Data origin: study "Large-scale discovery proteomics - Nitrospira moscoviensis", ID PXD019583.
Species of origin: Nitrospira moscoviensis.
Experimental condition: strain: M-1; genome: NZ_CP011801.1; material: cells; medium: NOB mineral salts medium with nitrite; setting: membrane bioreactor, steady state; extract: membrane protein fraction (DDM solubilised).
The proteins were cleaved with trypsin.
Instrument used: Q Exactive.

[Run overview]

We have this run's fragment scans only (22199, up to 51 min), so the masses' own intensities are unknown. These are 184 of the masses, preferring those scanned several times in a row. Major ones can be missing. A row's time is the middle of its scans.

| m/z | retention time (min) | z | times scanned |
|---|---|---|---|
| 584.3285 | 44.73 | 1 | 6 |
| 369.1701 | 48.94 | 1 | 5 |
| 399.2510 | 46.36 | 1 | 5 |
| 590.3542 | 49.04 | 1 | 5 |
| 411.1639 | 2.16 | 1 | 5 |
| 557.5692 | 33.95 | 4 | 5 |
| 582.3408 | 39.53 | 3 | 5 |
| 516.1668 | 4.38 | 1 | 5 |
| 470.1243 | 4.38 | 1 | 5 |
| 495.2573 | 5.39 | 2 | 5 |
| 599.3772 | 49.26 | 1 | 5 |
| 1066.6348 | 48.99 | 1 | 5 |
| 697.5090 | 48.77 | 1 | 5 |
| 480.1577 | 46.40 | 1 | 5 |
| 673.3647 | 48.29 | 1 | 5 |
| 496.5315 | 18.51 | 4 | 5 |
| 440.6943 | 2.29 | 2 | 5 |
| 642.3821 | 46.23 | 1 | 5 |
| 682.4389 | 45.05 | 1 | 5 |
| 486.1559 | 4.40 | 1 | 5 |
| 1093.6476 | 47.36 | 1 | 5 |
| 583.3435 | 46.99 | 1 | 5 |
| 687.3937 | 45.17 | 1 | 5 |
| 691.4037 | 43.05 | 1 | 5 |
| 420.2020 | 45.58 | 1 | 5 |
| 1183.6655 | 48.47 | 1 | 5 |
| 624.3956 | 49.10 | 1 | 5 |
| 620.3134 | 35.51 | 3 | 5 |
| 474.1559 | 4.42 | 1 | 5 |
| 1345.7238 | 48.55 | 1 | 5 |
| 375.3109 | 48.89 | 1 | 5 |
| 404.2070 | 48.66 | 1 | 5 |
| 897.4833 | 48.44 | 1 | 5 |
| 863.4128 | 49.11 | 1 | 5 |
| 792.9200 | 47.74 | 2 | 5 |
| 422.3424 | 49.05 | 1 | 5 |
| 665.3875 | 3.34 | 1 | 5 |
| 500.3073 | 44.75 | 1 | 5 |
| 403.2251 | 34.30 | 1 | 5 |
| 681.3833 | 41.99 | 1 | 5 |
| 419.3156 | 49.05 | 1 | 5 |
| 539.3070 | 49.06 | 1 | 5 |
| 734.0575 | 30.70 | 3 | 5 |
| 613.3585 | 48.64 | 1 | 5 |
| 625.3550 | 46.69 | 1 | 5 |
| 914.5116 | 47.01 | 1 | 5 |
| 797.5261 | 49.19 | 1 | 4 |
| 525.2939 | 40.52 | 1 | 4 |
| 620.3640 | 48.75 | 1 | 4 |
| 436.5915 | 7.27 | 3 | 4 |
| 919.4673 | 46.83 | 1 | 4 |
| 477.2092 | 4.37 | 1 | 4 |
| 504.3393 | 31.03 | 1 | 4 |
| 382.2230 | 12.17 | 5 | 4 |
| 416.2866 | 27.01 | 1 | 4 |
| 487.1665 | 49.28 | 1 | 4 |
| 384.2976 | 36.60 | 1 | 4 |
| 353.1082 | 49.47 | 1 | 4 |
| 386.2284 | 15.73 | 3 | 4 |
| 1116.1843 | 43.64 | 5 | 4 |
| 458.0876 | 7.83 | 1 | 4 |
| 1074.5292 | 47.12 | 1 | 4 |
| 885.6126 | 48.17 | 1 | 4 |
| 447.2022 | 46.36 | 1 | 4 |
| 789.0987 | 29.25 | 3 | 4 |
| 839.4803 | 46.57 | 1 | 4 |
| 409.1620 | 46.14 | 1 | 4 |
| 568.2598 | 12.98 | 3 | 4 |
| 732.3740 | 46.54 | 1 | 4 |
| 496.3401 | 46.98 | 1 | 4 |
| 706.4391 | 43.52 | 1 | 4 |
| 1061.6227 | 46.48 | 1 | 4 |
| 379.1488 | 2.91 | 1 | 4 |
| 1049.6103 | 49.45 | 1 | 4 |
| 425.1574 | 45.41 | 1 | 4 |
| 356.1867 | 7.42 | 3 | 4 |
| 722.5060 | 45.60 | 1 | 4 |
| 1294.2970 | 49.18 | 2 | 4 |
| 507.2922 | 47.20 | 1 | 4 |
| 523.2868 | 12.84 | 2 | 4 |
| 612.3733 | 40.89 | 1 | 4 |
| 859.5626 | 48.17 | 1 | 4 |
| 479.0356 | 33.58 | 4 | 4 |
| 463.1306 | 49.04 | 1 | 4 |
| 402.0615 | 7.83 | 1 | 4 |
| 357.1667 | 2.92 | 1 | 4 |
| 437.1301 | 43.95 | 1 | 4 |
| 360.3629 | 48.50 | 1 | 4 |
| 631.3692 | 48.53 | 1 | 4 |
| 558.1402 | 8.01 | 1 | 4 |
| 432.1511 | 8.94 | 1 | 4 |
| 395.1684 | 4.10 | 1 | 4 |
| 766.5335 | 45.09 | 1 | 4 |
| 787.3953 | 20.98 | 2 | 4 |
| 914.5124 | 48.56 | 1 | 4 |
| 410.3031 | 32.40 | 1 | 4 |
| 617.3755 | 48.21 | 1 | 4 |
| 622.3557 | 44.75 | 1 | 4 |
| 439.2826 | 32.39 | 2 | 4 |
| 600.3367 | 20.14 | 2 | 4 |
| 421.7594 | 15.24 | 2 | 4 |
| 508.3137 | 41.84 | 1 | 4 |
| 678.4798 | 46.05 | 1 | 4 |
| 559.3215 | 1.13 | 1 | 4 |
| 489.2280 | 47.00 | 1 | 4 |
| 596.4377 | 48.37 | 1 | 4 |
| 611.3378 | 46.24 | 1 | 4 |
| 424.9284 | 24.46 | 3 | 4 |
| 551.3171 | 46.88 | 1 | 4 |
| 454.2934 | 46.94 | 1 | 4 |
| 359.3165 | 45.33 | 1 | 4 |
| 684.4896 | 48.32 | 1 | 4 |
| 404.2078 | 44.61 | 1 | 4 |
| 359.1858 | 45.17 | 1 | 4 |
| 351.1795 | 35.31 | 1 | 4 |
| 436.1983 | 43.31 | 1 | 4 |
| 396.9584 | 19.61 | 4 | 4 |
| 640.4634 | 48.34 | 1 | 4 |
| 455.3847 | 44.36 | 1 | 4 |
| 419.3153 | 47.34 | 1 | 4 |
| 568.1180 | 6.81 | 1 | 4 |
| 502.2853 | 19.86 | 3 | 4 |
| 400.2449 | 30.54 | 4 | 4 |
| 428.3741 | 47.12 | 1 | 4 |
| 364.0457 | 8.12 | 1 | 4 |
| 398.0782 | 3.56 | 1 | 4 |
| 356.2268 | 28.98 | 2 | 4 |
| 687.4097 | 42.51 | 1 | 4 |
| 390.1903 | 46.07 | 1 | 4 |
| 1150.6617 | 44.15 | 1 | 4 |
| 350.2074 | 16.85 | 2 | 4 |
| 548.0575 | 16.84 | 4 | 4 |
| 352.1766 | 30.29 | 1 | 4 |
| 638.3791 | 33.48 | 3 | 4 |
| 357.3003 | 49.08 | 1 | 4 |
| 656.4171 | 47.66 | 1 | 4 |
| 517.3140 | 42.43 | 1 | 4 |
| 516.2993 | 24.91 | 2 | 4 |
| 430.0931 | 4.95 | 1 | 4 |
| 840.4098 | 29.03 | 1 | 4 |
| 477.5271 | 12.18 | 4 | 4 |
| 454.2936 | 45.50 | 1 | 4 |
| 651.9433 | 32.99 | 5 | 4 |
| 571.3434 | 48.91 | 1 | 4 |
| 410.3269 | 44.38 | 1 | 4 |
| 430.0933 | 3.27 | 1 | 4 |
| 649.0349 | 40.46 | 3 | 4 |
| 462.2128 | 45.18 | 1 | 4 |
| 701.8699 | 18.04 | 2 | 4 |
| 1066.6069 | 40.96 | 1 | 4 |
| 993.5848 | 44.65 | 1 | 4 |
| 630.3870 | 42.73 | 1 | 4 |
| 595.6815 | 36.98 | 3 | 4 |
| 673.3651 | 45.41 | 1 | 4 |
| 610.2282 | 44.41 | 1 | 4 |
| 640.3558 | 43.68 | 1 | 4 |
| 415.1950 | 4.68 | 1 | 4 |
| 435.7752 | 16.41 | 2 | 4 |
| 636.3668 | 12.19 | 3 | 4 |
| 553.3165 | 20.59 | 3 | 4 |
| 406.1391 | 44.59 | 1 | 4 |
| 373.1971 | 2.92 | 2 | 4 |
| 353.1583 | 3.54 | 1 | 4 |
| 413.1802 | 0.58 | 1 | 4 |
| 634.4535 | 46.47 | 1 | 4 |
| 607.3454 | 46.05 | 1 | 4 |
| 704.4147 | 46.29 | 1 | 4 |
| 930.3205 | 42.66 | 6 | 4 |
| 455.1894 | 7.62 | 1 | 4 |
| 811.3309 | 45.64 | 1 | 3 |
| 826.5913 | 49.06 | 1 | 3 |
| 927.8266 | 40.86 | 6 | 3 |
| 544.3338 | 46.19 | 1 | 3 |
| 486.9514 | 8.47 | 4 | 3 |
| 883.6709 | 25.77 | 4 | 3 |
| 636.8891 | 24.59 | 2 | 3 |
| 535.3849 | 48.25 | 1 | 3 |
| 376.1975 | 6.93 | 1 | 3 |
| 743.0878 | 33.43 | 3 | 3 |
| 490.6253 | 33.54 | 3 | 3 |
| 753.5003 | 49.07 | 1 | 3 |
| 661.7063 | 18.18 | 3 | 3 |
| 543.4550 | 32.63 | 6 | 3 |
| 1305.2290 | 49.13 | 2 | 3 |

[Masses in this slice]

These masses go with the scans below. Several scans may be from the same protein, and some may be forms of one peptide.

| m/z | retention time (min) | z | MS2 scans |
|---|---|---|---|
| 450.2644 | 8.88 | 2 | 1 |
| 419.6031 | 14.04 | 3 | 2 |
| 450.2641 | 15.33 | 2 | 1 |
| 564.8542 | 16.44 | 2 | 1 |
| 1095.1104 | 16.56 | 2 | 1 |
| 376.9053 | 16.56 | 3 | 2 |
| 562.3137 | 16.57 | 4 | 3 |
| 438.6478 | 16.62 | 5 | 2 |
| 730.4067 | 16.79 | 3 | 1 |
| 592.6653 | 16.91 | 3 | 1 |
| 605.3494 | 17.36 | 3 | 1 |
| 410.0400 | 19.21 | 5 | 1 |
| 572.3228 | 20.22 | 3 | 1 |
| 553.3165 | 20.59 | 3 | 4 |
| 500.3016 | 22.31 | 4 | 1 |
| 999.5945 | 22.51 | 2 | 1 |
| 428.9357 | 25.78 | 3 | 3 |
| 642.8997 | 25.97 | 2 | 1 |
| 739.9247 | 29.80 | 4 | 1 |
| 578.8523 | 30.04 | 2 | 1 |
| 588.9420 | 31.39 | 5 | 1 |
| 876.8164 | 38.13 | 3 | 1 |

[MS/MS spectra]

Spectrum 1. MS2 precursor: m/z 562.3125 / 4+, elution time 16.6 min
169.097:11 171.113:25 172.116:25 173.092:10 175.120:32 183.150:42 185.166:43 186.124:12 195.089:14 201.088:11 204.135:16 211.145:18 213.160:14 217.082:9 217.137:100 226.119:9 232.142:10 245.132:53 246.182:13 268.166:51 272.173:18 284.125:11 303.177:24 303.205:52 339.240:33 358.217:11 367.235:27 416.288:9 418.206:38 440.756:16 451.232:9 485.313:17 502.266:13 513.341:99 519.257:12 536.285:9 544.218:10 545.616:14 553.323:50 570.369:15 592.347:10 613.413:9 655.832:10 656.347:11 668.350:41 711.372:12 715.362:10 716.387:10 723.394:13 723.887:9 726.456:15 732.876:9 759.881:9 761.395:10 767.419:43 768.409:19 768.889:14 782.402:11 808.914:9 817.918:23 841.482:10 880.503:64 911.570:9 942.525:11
Best candidate: VADK(cam)QIRIEGHTDNVPIGVK, 0.25 / VADKQIRIEGH(cam)TDNVPIGVK, 0.25 / VAD(cam)KQIRIEGHTDNVPIGVK, 0.10 / VADKQIRIE(cam)GHTDNVPIGVK, 0.05
Same sequence; the site is what is uncertain.
Matched peaks, taking the likeliest candidate:
  171.113 b2+
  246.182 y2+
  268.166 internal PIG
  303.205 y3+
  367.235 internal VPIG
  416.288 y4+
  513.341 y5+
  545.616 b14+++
  716.387 y19+++
  726.456 y7+
  808.914 b14-H2O++
  817.918 b14++
  841.482 y8+
  942.525 y9+

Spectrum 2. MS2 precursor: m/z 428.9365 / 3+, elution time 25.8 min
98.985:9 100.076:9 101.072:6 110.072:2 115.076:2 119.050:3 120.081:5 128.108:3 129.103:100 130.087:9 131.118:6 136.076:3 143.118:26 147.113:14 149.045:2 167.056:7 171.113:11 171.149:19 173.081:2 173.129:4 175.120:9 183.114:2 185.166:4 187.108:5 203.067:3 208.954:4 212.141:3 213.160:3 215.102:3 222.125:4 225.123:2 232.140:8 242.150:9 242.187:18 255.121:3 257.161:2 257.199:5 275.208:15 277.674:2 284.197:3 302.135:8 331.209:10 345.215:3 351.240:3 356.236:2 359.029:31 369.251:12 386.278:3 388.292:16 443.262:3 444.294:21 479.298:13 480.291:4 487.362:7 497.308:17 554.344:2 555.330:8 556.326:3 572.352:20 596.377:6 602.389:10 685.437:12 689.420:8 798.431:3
Best candidate: (fo)-VLKQVSDVLKK, 0.85
Matched peaks:
  100.076 a1+
  101.072 imm(Q)
  129.103 y1-H2O+
  130.087 y1-NH3+
  147.113 y1+
  213.160 a2+
  257.199 y2-H2O+
  275.208 y2+
  302.135 internal VSD
  345.215 y6++
  351.240 b3-H2O+
  369.251 b3+
  388.292 y3+
  443.262 internal KQVS
  479.298 b4-H2O+
  487.362 y4+
  497.308 b4+
  596.377 b5+
  602.389 y5+
  689.420 y6+
  798.431 b7+

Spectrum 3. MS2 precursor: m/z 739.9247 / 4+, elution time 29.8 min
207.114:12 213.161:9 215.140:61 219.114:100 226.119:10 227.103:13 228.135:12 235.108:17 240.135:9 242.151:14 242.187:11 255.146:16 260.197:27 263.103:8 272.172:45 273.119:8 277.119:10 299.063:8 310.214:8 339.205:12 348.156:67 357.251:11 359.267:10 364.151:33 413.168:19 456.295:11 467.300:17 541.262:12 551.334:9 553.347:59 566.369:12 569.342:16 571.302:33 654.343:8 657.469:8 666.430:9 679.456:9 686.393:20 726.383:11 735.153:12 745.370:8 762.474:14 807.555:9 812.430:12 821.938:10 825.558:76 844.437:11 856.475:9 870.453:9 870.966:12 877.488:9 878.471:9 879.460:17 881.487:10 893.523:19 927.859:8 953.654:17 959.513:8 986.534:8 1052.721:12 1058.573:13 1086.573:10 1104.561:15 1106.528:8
Best candidate: LTINM(ox)VDRVLFDSGQAQVKPAGLKVLK, 0.90
Matched peaks:
  215.140 b2+
  226.119 internal PAG
  242.151 internal AGL
  242.187 y2-H2O+
  260.197 y2+
  273.119 internal SGQ
  310.214 b3-H2O+
  339.205 internal PAGL
  359.267 y3+
  467.300 internal PAGLK
  566.369 internal PAGLKV
  571.302 b5-H2O+
  657.469 y6+
  686.393 y25++++
  762.474 y15++
  825.558 y8+
  844.437 b15-H2O++
  893.523 y17++
  953.654 y9+
  959.513 b8+
  1052.721 y10+
  1058.573 b9+

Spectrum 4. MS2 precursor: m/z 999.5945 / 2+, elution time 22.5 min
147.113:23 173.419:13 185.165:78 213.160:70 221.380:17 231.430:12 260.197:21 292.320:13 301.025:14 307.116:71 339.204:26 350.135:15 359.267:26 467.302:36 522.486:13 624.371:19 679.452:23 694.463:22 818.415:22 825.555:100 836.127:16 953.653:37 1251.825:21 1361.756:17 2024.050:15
Compared with scan 3, the neutral mass is about 958.50 Da lighter. Recurring here: that scan's y2+, y3+, y8+ and y9+.
Best candidate: VLFDSGQAQVKPAGLKVLK, 0.90
Matched peaks:
  147.113 y1+
  185.165 a2+
  213.160 b2+
  260.197 y2+
  339.204 internal PAGL
  350.135 internal FDS
  359.267 y3+
  467.302 internal PAGLK
  818.415 b8+
  825.555 y8+
  953.653 y9+
  1251.825 y12+

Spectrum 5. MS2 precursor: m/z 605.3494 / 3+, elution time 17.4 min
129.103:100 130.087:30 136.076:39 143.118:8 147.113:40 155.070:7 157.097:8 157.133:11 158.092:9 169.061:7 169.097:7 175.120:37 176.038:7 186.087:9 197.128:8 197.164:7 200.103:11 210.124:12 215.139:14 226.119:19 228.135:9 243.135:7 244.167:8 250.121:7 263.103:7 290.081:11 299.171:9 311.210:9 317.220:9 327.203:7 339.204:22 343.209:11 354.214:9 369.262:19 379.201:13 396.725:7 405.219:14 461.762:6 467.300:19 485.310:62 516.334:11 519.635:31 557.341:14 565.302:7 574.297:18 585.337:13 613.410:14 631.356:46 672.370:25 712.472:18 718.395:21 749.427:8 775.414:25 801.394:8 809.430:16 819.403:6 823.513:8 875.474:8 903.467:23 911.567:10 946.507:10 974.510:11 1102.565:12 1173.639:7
Best candidate: RVLFDSGQAQVKPAGLK, 0.99
Matched peaks:
  129.103 y1-H2O+
  130.087 y1-NH3+
  147.113 y1+
  226.119 internal PAG
  299.171 internal AQV
  317.220 y3+
  339.204 internal PAGL
  354.214 internal KPAG
  369.262 b3+
  379.201 b7-H2O++
  485.310 y5+
  516.334 b4+
  613.410 y6+
  631.356 b5+
  712.472 y7+
  718.395 b6+
  749.427 b14++
  775.414 b7+
  823.513 y8-NH3+
  875.474 a8+
  903.467 b8+
  911.567 y9+
  974.510 b9+
  1102.565 b10+

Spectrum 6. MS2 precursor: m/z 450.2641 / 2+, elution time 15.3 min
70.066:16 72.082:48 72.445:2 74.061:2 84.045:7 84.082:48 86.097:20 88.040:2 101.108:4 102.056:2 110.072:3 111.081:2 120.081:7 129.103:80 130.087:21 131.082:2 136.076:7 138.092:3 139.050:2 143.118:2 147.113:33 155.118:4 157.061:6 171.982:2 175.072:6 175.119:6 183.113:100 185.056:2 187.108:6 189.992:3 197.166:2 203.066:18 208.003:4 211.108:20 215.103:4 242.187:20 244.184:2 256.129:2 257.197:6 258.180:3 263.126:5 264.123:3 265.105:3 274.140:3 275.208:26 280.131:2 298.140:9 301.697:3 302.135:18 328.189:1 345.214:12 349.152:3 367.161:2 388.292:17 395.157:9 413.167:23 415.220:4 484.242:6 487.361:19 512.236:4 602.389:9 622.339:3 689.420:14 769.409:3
Against scan 2, the neutral mass is about 385.27 Da lighter. The peaks in common include scan 2's y1+, y2+, y3+, y4+, y5+, y6+ and y6++. Moved by the same mass: scan 2's b5+ to 211.108 (b2+ here), b7+ to 413.167 (b4+ here).
Best candidate: (pyro)-QVSDVLKK, 0.99
Matched peaks:
  72.082 imm(V)
  84.045 a1+
  84.082 imm(K-NH3)
  86.097 imm(L/I)
  88.040 imm(D)
  101.108 imm(K)
  129.103 y1-H2O+
  130.087 y1-NH3+
  147.113 y1+
  175.072 internal SD-CO
  183.113 a2+
  185.056 internal SD-H2O
  187.108 internal VS
  203.066 internal SD
  211.108 b2+
  215.103 internal DV
  242.187 internal LK
  244.184 y4++
  257.197 y2-H2O+
  258.180 y2-NH3+
  275.208 y2+
  280.131 b3-H2O+
  298.140 b3+
  301.697 y5++
  302.135 internal VSD
  328.189 internal DVL
  345.214 y6++
  388.292 y3+
  395.157 b4-H2O+
  413.167 b4+
  415.220 internal SDVL
  484.242 a5+
  487.361 y4+
  512.236 b5+
  602.389 y5+
  689.420 y6+

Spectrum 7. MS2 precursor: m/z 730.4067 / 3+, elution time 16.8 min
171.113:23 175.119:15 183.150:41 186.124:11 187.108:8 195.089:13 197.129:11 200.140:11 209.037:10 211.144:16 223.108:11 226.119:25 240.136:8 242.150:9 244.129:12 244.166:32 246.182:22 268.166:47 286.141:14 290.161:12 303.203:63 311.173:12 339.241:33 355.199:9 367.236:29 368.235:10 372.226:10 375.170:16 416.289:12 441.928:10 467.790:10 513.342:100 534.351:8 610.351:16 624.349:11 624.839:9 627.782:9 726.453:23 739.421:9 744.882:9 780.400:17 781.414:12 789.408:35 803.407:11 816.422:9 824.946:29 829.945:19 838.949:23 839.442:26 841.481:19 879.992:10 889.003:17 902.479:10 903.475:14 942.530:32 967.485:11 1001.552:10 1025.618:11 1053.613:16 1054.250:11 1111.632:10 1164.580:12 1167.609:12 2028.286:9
Best candidate: VADKQIRIEGHTDNVPIGVK, 0.99
Matched peaks:
  171.113 b2+
  246.182 y2+
  268.166 internal PIG
  286.141 b3+
  303.203 y3+
  311.173 internal NVP
  367.236 internal VPIG
  416.289 y4+
  513.342 y5+
  624.349 b11++
  726.453 y7+
  780.400 b14-H2O++
  789.408 b14++
  829.945 b15-H2O++
  838.949 b15++
  841.481 y8+
  942.530 y9+
  1001.552 y18-NH3++
  1025.618 a9+
  1053.613 b9+

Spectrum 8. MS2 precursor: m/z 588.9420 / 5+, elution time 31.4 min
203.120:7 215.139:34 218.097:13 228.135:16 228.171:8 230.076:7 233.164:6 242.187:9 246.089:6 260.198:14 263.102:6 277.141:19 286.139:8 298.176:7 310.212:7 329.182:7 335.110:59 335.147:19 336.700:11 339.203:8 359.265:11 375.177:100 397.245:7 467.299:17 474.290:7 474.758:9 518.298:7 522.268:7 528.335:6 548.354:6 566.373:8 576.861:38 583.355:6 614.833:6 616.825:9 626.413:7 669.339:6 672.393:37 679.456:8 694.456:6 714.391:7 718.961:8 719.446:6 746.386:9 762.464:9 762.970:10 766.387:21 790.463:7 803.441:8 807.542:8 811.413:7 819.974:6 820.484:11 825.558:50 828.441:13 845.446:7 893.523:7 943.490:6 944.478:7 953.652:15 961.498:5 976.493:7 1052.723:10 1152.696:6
Against scan 3, the neutral mass is about 16.00 Da lighter. The peaks in common include that scan's b2+, y2+, y3+, y8+, y9+, y10+, y15++ and y17++.
Best candidate: LTINMVDRVLFDSGQAQVKPAGLKVLK, 0.90
Matched peaks:
  215.139 b2+
  242.187 y2-H2O+
  260.198 y2+
  310.212 b3-H2O+
  329.182 internal TIN
  339.203 internal PAGL
  359.265 y3+
  467.299 internal PAGLK
  626.413 y12++
  718.961 y14++
  762.464 y15++
  762.970 y15++ isotope
  819.974 y16++
  825.558 y8+
  845.446 b15++
  893.523 y17++
  953.652 y9+
  1052.723 y10+

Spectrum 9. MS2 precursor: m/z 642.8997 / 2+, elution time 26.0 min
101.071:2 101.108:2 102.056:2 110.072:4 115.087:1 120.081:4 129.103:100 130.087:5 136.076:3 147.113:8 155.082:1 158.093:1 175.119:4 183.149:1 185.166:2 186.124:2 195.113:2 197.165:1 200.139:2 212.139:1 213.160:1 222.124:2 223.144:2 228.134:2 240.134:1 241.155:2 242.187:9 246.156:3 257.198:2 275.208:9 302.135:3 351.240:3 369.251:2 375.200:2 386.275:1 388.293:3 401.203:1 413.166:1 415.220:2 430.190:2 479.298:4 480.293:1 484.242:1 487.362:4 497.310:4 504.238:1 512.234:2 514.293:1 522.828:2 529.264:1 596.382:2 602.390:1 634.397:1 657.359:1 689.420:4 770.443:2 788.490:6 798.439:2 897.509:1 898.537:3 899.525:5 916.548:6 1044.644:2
The same neutral mass as scan 2, at another charge and at about the same time. Recurring here: that scan's b5+, b7+, y1+, y2+, y3+, y4+, y5+ and y6+.
Best candidate: (fo)-VLKQVSDVLKK, 0.85
Matched peaks:
  101.071 imm(Q)
  101.108 imm(K)
  129.103 y1-H2O+
  130.087 y1-NH3+
  147.113 y1+
  213.160 a2+
  223.144 b2-H2O+
  241.155 b2+
  257.198 y2-H2O+
  275.208 y2+
  302.135 internal VSD
  351.240 b3-H2O+
  369.251 b3+
  388.293 y3+
  401.203 internal VSDV
  415.220 internal SDVL
  479.298 b4-H2O+
  487.362 y4+
  497.310 b4+
  522.828 y9++
  596.382 b5+
  602.390 y5+
  689.420 y6+
  770.443 a7+
  788.490 y7+
  798.439 b7+
  897.509 b8+
  898.537 y8-H2O+
  899.525 y8-NH3+
  916.548 y8+
  1044.644 y9+

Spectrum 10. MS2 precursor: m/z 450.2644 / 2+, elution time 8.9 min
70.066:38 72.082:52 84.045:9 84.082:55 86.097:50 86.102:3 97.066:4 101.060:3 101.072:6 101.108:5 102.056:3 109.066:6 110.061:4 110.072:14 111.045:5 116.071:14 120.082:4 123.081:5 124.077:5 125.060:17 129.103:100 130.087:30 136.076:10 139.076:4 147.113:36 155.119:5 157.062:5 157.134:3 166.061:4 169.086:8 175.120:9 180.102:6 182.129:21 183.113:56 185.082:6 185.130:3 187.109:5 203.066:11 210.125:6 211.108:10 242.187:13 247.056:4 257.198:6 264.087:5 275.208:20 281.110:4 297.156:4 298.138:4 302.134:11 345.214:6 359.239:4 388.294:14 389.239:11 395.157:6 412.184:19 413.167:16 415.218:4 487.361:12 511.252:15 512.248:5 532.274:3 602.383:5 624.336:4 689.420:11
Same precursor as scan 6, but 6 min earlier. Shared peaks include scan 6's b4+, y1+, y2+, y3+, y4+, y5+, y6+ and y6++.
Best candidate: (pyro)-QVSDVLKK, 0.99
Matched peaks:
  72.082 imm(V)
  84.045 a1+
  84.082 imm(K-NH3)
  86.097 imm(L/I)
  101.072 imm(Q)
  101.108 imm(K)
  129.103 y1-H2O+
  130.087 y1-NH3+
  147.113 y1+
  183.113 a2+
  187.109 internal VS
  203.066 internal SD
  211.108 b2+
  242.187 internal LK
  257.198 y2-H2O+
  275.208 y2+
  298.138 b3+
  302.134 internal VSD
  345.214 y6++
  388.294 y3+
  395.157 b4-H2O+
  413.167 b4+
  415.218 internal SDVL
  487.361 y4+
  602.383 y5+
  689.420 y6+

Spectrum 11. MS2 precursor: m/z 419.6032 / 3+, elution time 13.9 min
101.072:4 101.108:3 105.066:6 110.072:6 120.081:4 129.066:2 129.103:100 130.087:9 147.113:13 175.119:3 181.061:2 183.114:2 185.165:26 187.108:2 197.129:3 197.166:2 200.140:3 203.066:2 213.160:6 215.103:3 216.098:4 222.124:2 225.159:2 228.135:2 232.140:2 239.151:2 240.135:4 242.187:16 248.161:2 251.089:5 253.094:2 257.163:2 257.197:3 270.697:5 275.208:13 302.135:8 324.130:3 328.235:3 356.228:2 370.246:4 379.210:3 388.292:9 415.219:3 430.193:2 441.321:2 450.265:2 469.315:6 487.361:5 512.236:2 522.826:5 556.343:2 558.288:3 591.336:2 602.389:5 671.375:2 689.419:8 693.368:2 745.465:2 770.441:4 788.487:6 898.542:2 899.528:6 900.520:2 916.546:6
Against scan 9, this peptide measures about 28.00 Da lighter. The peaks in common include scan 9's y2+, y3+, y4+, y5+, y6+, y7+, y8+ and y9++. Shifted by that mass: scan 9's b2+ to 213.160, b4+ to 469.315, b7+ to 770.441.
Best candidate: VLKQVSDVLKK, 0.99
Matched peaks:
  101.072 imm(Q)
  101.108 imm(K)
  129.103 y1-H2O+
  130.087 y1-NH3+
  147.113 y1+
  185.165 a2+
  213.160 b2+
  257.197 y2-H2O+
  275.208 y2+
  302.135 internal VSD
  356.228 internal KQV
  370.246 internal LKQ
  388.292 y3+
  415.219 internal SDVL
  430.193 internal QVSD
  441.321 a4+
  450.265 y8-NH3++
  469.315 b4+
  487.361 y4+
  522.826 y9++
  602.389 y5+
  689.419 y6+
  770.441 b7+
  788.487 y7+
  898.542 y8-H2O+
  899.528 y8-NH3+
  916.546 y8+

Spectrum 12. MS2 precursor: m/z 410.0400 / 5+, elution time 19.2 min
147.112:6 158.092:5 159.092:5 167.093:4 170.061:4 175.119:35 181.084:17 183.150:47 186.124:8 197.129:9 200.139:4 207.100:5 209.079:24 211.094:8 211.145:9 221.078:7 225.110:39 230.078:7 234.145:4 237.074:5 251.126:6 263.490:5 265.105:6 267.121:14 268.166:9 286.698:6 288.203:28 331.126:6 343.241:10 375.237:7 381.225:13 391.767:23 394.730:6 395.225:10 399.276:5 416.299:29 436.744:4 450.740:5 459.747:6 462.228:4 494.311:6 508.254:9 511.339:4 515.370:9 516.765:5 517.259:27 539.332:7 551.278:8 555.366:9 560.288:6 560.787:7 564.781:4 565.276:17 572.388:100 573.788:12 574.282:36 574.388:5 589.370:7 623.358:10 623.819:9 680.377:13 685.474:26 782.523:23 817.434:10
Best candidate: QIRIEGHTDNVPIGVKLR selected as M+1, 0.90
Matched peaks:
  158.092 y1-NH3+
  175.119 y1+
  183.150 internal PI-CO
  197.129 internal VP
  200.139 y3-NH3++
  211.145 internal PI
  230.078 internal DN
  268.166 internal PIG
  286.698 y5++
  288.203 y2+
  331.126 internal TDN
  343.241 y6++
  381.225 b3-NH3+
  391.767 y7++
  399.276 y3-NH3+
  416.299 y3+
  459.747 b8-NH3++
  494.311 b4-NH3+
  511.339 b4+
  515.370 y4+
  516.765 b9-H2O++
  517.259 b9-NH3++
  555.366 y5-NH3+
  572.388 y5+
  573.788 b10-H2O++
  574.282 b10-NH3++
  623.358 b5-NH3+
  623.819 b11-NH3++
  680.377 b6-NH3+
  685.474 y6+
  782.523 y7+
  817.434 b7-NH3+

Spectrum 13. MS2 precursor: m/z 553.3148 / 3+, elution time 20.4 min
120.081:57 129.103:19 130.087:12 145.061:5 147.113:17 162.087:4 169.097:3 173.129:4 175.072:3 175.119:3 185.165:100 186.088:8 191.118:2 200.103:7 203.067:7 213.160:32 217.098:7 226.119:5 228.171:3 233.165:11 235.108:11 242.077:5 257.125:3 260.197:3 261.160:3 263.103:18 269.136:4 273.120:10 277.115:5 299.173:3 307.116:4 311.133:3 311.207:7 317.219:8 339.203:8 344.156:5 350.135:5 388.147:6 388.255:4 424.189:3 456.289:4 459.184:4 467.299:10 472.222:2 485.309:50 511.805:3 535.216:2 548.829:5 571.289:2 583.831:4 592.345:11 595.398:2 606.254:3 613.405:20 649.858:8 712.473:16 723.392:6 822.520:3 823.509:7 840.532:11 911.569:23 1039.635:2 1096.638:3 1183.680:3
Compared with scan 5, this peptide measures about 156.10 Da lighter. Recurring here: that scan's y1+, y3+, y5+, y6+, y7+ and y9+. Shifted by that mass: scan 5's b3+ to 213.160 (b2+ here).
Best candidate: VLFDSGQAQVKPAGLK, 0.99
Matched peaks:
  120.081 imm(F)
  129.103 y1-H2O+
  130.087 y1-NH3+
  145.061 internal SG
  147.113 y1+
  169.097 internal PA
  175.072 internal DS-CO
  185.165 a2+
  186.088 internal GQ
  200.103 internal QA
  203.067 internal DS
  213.160 b2+
  226.119 internal PAG
  228.171 internal VK
  233.165 internal LF-CO
  235.108 internal FD-CO
  257.125 internal GQA
  260.197 y2+
  261.160 internal LF
  263.103 internal FD
  273.120 internal SGQ
  299.173 internal AQV
  317.219 y3+
  339.203 internal PAGL
  344.156 internal SGQA
  350.135 internal FDS
  388.147 internal DSGQ
  388.255 y4+
  456.289 y9++
  485.309 y5+
  511.805 y10-NH3++
  548.829 y11++
  583.831 y12-NH3++
  592.345 y12++
  613.405 y6+
  649.858 y13++
  712.473 y7+
  723.392 y14++
  823.509 y8-NH3+
  840.532 y8+
  911.569 y9+
  1039.635 y10+
  1183.680 y12+

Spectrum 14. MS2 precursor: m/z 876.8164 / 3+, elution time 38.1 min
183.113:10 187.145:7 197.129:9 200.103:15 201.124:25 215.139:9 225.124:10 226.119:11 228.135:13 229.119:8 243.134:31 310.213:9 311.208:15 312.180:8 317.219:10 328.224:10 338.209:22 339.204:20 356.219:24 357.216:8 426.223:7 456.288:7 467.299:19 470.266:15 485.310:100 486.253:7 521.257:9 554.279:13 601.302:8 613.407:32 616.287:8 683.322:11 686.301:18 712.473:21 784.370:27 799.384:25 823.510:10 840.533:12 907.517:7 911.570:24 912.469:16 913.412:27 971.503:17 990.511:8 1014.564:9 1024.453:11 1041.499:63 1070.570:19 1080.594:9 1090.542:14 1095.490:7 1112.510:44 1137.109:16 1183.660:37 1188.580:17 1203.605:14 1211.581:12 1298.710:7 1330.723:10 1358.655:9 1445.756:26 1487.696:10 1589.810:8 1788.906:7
Compared with scan 5, this peptide measures about 814.40 Da heavier. The peaks in common include scan 5's y3+, y5+, y6+, y7+ and y9+. Moved by the same mass: scan 5's b3+ to 1183.660 (b10+ here), b4+ to 1330.723 (b11+ here), b5+ to 1445.756 (b12+ here), b7+ to 1589.810 (b14+ here), b9+ to 1788.906 (b16+ here).
Best candidate: (fo)-LTINMVDRVLFDSGQAQVKPAGLK, 0.90
Matched peaks:
  200.103 internal QA
  215.139 a2+
  225.124 b2-H2O+
  226.119 internal PAG
  228.135 internal IN
  243.134 b2+
  317.219 y3+
  328.224 a3+
  338.209 b3-H2O+
  339.204 internal PAGL
  356.219 b3+
  456.288 y9++
  470.266 b4+
  485.310 y5+
  486.253 b8++
  601.302 b5+
  613.407 y6+
  712.473 y7+
  823.510 y8-NH3+
  840.533 y8+
  907.517 y17++
  911.570 y9+
  971.503 b8+
  1014.564 y19++
  1070.570 b9+
  1137.109 y21++
  1183.660 b10+
  1298.710 y13+
  1330.723 b11+
  1445.756 b12+
  1589.810 b14+
  1788.906 b16+

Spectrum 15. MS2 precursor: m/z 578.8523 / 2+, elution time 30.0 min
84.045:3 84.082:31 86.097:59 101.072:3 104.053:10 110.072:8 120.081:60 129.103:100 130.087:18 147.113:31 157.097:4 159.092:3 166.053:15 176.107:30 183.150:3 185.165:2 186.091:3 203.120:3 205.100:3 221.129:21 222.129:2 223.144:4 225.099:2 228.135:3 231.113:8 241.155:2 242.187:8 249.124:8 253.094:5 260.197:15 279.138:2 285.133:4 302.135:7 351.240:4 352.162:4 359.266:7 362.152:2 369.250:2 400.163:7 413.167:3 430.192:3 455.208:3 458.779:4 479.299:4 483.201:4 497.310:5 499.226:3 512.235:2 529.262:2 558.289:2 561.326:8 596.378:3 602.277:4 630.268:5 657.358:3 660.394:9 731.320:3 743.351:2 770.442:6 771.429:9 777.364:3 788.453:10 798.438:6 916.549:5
Against scan 9, this peptide measures about 128.09 Da lighter. The peaks in common include that scan's b2+, b3+, b4+, b5+, b7+ and y1+. Shifted by that mass: that scan's y3+ to 260.197 (y2+ here), y4+ to 359.266 (y3+ here), y6+ to 561.326 (y5+ here), y7+ to 660.394 (y6+ here), y8+ to 788.453 (y7+ here).
Best candidate: (fo)-VLKQVSDVLK, 0.90
Matched peaks:
  84.045 imm(Q-NH3)
  84.082 imm(K-NH3)
  86.097 imm(L/I)
  101.072 imm(Q)
  129.103 y1-H2O+
  130.087 y1-NH3+
  147.113 y1+
  223.144 b2-H2O+
  241.155 b2+
  242.187 y2-H2O+
  260.197 y2+
  302.135 internal VSD
  351.240 b3-H2O+
  359.266 y3+
  369.250 b3+
  430.192 internal QVSD
  458.779 y8++
  479.299 b4-H2O+
  497.310 b4+
  561.326 y5+
  596.378 b5+
  660.394 y6+
  770.442 y7-H2O+
  771.429 y7-NH3+
  788.453 y7+
  798.438 b7+
  916.549 y8+

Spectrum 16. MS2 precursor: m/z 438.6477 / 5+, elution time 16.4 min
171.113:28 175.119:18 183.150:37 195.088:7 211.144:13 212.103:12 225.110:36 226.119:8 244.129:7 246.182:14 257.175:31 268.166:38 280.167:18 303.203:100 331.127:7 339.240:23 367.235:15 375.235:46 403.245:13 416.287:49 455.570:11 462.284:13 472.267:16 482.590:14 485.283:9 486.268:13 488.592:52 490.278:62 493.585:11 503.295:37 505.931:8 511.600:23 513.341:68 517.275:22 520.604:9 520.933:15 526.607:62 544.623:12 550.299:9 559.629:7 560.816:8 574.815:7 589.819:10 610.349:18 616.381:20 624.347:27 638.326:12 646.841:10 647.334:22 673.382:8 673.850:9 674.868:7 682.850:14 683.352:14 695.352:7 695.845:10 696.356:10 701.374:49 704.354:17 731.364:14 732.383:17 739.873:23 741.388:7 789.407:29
Same neutral mass as scan 7, in a different charge state and at about the same time. Shared peaks include that scan's b2+, b11++, b14++, y2+, y3+, y4+ and y5+.
Best candidate: VADKQIRIEGHTDNVPIGVK, 0.90
Matched peaks:
  171.113 b2+
  246.182 y2+
  257.175 y5++
  268.166 internal PIG
  303.203 y3+
  331.127 internal TDN
  367.235 internal VPIG
  416.287 y4+
  488.592 b13+++
  513.341 y5+
  526.607 b14+++
  559.629 b15+++
  624.347 b11++
  674.868 b12++
  732.383 b13++
  789.407 b14++
Further peaks fit a co-eluting peptide: RVFSPNLQTVR (3+, m/z 439.59): y1+ 175.119, y3+ 375.235, b3+ 403.245, b4+ 490.278, y4+ 503.295, y5+ 616.381, b6+ 701.374

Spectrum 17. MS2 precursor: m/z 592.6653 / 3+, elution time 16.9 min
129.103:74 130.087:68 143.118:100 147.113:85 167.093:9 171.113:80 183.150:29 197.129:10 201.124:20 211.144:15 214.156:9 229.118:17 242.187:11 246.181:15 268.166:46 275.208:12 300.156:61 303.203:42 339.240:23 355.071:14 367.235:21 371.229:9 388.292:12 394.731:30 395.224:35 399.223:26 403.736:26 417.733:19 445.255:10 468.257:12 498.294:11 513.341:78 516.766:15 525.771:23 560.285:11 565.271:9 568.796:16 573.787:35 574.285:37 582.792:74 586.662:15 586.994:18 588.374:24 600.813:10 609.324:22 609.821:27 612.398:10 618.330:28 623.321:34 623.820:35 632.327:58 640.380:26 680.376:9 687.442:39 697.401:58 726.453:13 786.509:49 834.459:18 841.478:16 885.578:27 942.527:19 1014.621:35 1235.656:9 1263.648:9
Compared with scan 7, the neutral mass is about 413.22 Da lighter. Shared peaks include scan 7's y2+, y3+, y5+, y7+, y8+ and y9+. Shifted by that mass, divided by the ion's charge: scan 7's b9+ to 640.380 (b5+ here), b11++ to 417.733 (b7++ here), b14++ to 582.792 (b10++ here), b15++ to 632.327 (b11++ here).
Best candidate: QIRIEGHTDNVPIGVK, 0.99
Matched peaks:
  129.103 y1-H2O+
  130.087 y1-NH3+
  143.118 internal IG-CO
  147.113 y1+
  171.113 internal IG
  183.150 internal PI-CO
  197.129 internal VP
  211.144 internal PI
  214.156 a2+
  246.181 y2+
  268.166 internal PIG
  300.156 internal IEG
  303.203 y3+
  367.235 internal VPIG
  417.733 b7++
  468.257 b8++
  513.341 y5+
  516.766 b9-H2O++
  525.771 b9++
  573.787 b10-H2O++
  574.285 b10-NH3++
  582.792 b10++
  586.662 parent-H2O+++
  586.994 parent-NH3+++
  623.321 b11-H2O++
  623.820 b11-NH3++
  632.327 b11++
  640.380 b5+
  680.376 b6-NH3+
  697.401 b6+
  726.453 y7+
  834.459 b7+
  841.478 y8+
  942.527 y9+
  1235.656 a11+
  1263.648 b11+

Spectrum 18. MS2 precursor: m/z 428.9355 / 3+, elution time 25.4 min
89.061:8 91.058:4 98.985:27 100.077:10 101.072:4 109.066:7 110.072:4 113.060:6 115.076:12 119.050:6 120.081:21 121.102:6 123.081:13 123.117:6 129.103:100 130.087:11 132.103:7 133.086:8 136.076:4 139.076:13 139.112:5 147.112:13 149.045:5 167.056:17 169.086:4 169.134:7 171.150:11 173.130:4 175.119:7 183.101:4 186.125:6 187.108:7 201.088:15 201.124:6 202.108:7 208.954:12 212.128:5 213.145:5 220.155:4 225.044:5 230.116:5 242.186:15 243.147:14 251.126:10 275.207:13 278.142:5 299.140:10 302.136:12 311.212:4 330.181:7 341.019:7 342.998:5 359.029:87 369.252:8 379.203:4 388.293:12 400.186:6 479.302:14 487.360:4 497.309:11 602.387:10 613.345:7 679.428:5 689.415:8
Best candidate: (fo)-VLKQVSDVLKK, 0.40
Matched peaks:
  100.077 a1+
  101.072 imm(Q)
  129.103 y1-H2O+
  130.087 y1-NH3+
  147.112 y1+
  275.207 y2+
  369.252 b3+
  388.293 y3+
  479.302 b4-H2O+
  487.360 y4+
  497.309 b4+
  602.387 y5+
  689.415 y6+

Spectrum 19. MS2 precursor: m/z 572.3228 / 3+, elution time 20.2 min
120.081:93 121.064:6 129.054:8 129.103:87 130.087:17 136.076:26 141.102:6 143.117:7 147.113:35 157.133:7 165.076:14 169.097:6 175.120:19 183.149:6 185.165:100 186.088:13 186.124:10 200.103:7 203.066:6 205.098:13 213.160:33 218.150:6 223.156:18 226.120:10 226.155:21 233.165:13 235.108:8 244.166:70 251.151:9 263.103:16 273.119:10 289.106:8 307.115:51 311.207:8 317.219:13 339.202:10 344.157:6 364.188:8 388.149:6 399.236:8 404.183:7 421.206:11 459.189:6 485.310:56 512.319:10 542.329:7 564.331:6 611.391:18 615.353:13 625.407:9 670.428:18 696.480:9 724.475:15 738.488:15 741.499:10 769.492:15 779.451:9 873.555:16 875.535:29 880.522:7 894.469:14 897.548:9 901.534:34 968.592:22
Against scan 13, the neutral mass is about 57.02 Da heavier. Recurring here: scan 13's b2+, y1+, y3+ and y5+. Moved by the same mass: that scan's y6+ to 670.428, y7+ to 769.492, y8+ to 897.548, y9+ to 968.592.
Best candidate: VLFDSGQAQVK(cam)PAGLK, 0.75
Matched peaks:
  120.081 imm(F)
  129.103 y1-H2O+
  130.087 y1-NH3+
  147.113 y1+
  185.165 a2+
  213.160 b2+
  226.120 internal PAG
  273.119 internal SGQ
  317.219 y3+
  339.202 internal PAGL
  344.157 internal SGQA
  388.149 internal DSGQ
  485.310 y5+
  670.428 y6+
  769.492 y7+
  880.522 y8-NH3+
  897.548 y8+
  968.592 y9+

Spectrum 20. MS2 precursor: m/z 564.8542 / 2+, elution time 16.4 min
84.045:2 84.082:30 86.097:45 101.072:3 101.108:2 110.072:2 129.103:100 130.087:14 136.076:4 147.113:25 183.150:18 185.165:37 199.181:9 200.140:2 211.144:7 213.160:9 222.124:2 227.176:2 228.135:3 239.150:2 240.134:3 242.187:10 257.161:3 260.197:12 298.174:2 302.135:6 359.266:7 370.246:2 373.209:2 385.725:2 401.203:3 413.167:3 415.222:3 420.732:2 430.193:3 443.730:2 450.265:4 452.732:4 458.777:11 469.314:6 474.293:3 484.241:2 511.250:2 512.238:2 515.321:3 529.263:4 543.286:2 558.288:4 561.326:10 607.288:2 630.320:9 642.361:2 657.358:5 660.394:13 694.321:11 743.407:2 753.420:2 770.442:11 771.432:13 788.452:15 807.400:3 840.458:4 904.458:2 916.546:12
Against scan 15, this peptide measures about 28.00 Da lighter. Shared peaks include scan 15's y1+, y2+, y3+, y5+, y6+, y7+, y8+ and y8++. Moved by the same mass: scan 15's b2+ to 213.160, b4+ to 469.314, b7+ to 770.442.
Best candidate: VLKQVSDVLK, 0.99
Matched peaks:
  84.045 imm(Q-NH3)
  84.082 imm(K-NH3)
  86.097 imm(L/I)
  101.072 imm(Q)
  101.108 imm(K)
  129.103 y1-H2O+
  130.087 y1-NH3+
  147.113 y1+
  185.165 a2+
  200.140 internal QV-CO
  213.160 b2+
  228.135 internal QV
  242.187 y2-H2O+
  257.161 internal KQ
  260.197 y2+
  302.135 internal VSD
  359.266 y3+
  370.246 internal LKQ
  385.725 b7++
  401.203 internal VSDV
  415.222 internal SDVL
  430.193 internal QVSD
  450.265 y8-NH3++
  458.777 y8++
  469.314 b4+
  474.293 y4+
  515.321 y9++
  561.326 y5+
  660.394 y6+
  753.420 b7-NH3+
  770.442 b7+
  771.432 y7-NH3+
  788.452 y7+
  916.546 y8+
Further peaks fit a co-eluting peptide: LLPLSGAGAGM(ox)K (2+, m/z 565.82): b2+ 227.176, y7+ 607.288, y8+ 694.321, y9+ 807.400, y10+ 904.458

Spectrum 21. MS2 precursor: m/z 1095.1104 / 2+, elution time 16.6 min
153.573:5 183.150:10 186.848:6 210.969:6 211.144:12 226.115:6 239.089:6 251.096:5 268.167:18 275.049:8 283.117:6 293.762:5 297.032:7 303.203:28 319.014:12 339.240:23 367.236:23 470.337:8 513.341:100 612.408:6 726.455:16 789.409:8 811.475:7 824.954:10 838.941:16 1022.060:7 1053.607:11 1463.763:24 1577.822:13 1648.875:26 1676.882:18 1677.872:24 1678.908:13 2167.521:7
Same neutral mass as scan 16, at another charge and at about the same time. Recurring here: that scan's b14++, y3+ and y5+.
Best candidate: VADKQIRIEGHTDNVPIGVK, 0.90
Matched peaks:
  183.150 internal PI-CO
  211.144 internal PI
  268.167 internal PIG
  303.203 y3+
  367.236 internal VPIG
  513.341 y5+
  612.408 y6+
  726.455 y7+
  789.409 b14++
  811.475 b7+
  838.941 b15++
  1022.060 b19++
  1053.607 b9+
  1463.763 b13+
  1577.822 b14+
  1648.875 a15+
  1676.882 b15+
  1677.872 b15+ isotope

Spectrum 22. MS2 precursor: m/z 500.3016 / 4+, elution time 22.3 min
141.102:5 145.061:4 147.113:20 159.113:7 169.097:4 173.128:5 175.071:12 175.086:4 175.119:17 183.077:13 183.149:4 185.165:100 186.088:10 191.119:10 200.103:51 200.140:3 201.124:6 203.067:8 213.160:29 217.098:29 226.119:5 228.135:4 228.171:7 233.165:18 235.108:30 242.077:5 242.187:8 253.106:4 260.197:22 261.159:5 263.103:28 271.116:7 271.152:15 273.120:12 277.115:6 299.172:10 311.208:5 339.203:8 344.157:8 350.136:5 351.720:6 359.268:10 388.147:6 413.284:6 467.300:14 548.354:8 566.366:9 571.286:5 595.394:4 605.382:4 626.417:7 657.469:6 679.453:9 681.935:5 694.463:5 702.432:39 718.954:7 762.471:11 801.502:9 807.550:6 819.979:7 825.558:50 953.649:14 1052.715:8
The same neutral mass as scan 4, at another charge and at about the same time. Shared peaks include that scan's b2+, y1+, y2+, y3+, y8+ and y9+.
Best candidate: VLFDSGQAQVKPAGLKVLK, 0.99
Matched peaks:
  147.113 y1+
  185.165 a2+
  213.160 b2+
  226.119 internal PAG
  242.187 y2-H2O+
  260.197 y2+
  273.120 internal SGQ
  299.172 internal AQV
  339.203 internal PAGL
  344.157 internal SGQA
  350.136 internal FDS
  359.268 y3+
  388.147 internal DSGQ
  413.284 y8++
  467.300 internal PAGLK
  566.366 internal PAGLKV
  626.417 y12++
  657.469 y6+
  681.935 y13-NH3++
  718.954 y14++
  762.471 y15++
  819.979 y16++
  825.558 y8+
  953.649 y9+
  1052.715 y10+

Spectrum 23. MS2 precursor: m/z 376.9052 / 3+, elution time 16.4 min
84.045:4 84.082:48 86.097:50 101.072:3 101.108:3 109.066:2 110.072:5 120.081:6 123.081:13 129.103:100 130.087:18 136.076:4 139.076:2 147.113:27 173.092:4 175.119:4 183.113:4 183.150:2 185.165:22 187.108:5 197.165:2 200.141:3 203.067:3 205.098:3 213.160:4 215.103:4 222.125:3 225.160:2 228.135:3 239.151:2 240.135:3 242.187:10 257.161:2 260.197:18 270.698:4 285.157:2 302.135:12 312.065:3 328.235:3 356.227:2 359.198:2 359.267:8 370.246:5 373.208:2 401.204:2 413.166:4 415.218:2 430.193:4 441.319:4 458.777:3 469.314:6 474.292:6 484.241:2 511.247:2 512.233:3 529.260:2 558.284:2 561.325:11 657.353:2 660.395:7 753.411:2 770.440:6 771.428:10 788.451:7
Same neutral mass as scan 20, in a different charge state and at about the same time. Shared peaks include scan 20's y1+, y2+, y3+, y4+, y5+, y6+, y7+ and y8++.
Best candidate: VLKQVSDVLK, 0.99
Matched peaks:
  84.045 imm(Q-NH3)
  84.082 imm(K-NH3)
  86.097 imm(L/I)
  101.072 imm(Q)
  101.108 imm(K)
  129.103 y1-H2O+
  130.087 y1-NH3+
  147.113 y1+
  185.165 a2+
  213.160 b2+
  242.187 y2-H2O+
  260.197 y2+
  302.135 internal VSD
  356.227 internal KQV
  359.267 y3+
  370.246 internal LKQ
  401.204 internal VSDV
  415.218 internal SDVL
  430.193 internal QVSD
  441.319 a4+
  458.777 y8++
  469.314 b4+
  474.292 y4+
  561.325 y5+
  660.395 y6+
  753.411 b7-NH3+
  770.440 b7+
  771.428 y7-NH3+
  788.451 y7+

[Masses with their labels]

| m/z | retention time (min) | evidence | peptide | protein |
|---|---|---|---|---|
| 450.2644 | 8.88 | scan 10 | (pyro)-QVSDVLKK | OmpA-like domain-containing protein (A0A0K2GD97) |
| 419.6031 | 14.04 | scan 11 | VLKQVSDVLKK | OmpA-like domain-containing protein (A0A0K2GD97) |
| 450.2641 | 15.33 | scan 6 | (pyro)-QVSDVLKK | OmpA-like domain-containing protein (A0A0K2GD97) |
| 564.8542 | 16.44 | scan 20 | VLKQVSDVLK | OmpA-like domain-containing protein (A0A0K2GD97) |
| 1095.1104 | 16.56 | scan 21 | VADKQIRIEGHTDNVPIGVK | OmpA-like domain-containing protein (A0A0K2GD97) |
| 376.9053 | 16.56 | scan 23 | VLKQVSDVLK | OmpA-like domain-containing protein (A0A0K2GD97) |
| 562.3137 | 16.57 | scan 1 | VADK(cam)QIRIEGHTDNVPIGVK (only a guess) | OmpA-like domain-containing protein (A0A0K2GD97), if the peptide is right |
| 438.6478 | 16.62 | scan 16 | VADKQIRIEGHTDNVPIGVK | OmpA-like domain-containing protein (A0A0K2GD97) |
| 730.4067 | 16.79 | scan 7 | VADKQIRIEGHTDNVPIGVK | OmpA-like domain-containing protein (A0A0K2GD97) |
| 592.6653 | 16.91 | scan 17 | QIRIEGHTDNVPIGVK | OmpA-like domain-containing protein (A0A0K2GD97) |
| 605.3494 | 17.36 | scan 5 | RVLFDSGQAQVKPAGLK | OmpA-like domain-containing protein (A0A0K2GD97) |
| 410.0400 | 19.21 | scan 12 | QIRIEGHTDNVPIGVKLR selected as M+1 | OmpA-like domain-containing protein (A0A0K2GD97) |
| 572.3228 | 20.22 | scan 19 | VLFDSGQAQVK(cam)PAGLK (uncertain) | OmpA-like domain-containing protein (A0A0K2GD97), if the peptide is right |
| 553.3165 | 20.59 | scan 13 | VLFDSGQAQVKPAGLK | OmpA-like domain-containing protein (A0A0K2GD97) |
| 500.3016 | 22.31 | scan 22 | VLFDSGQAQVKPAGLKVLK | OmpA-like domain-containing protein (A0A0K2GD97) |
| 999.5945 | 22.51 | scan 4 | VLFDSGQAQVKPAGLKVLK | OmpA-like domain-containing protein (A0A0K2GD97) |
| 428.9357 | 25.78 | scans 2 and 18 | (fo)-VLKQVSDVLKK | OmpA-like domain-containing protein (A0A0K2GD97) |
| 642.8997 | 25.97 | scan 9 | (fo)-VLKQVSDVLKK | OmpA-like domain-containing protein (A0A0K2GD97) |
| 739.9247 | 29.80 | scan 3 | LTINM(ox)VDRVLFDSGQAQVKPAGLKVLK | OmpA-like domain-containing protein (A0A0K2GD97) |
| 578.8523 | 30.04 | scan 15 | (fo)-VLKQVSDVLK | OmpA-like domain-containing protein (A0A0K2GD97) |
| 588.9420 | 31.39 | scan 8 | LTINMVDRVLFDSGQAQVKPAGLKVLK | OmpA-like domain-containing protein (A0A0K2GD97) |
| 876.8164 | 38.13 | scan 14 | (fo)-LTINMVDRVLFDSGQAQVKPAGLK | OmpA-like domain-containing protein (A0A0K2GD97) |

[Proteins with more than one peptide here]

- Scans 2, 3, 4, 5, 6, 7, 8, 9, 10, 11, 12, 13, 14, 15, 16, 17, 20, 21, 22 and 23: 11 peptides of OmpA-like domain-containing protein (NITMOv2_2507, A0A0K2GD97). These scans cover residues 382-438 of its 513 residues. Scans 1, 18 and 19 may belong here too.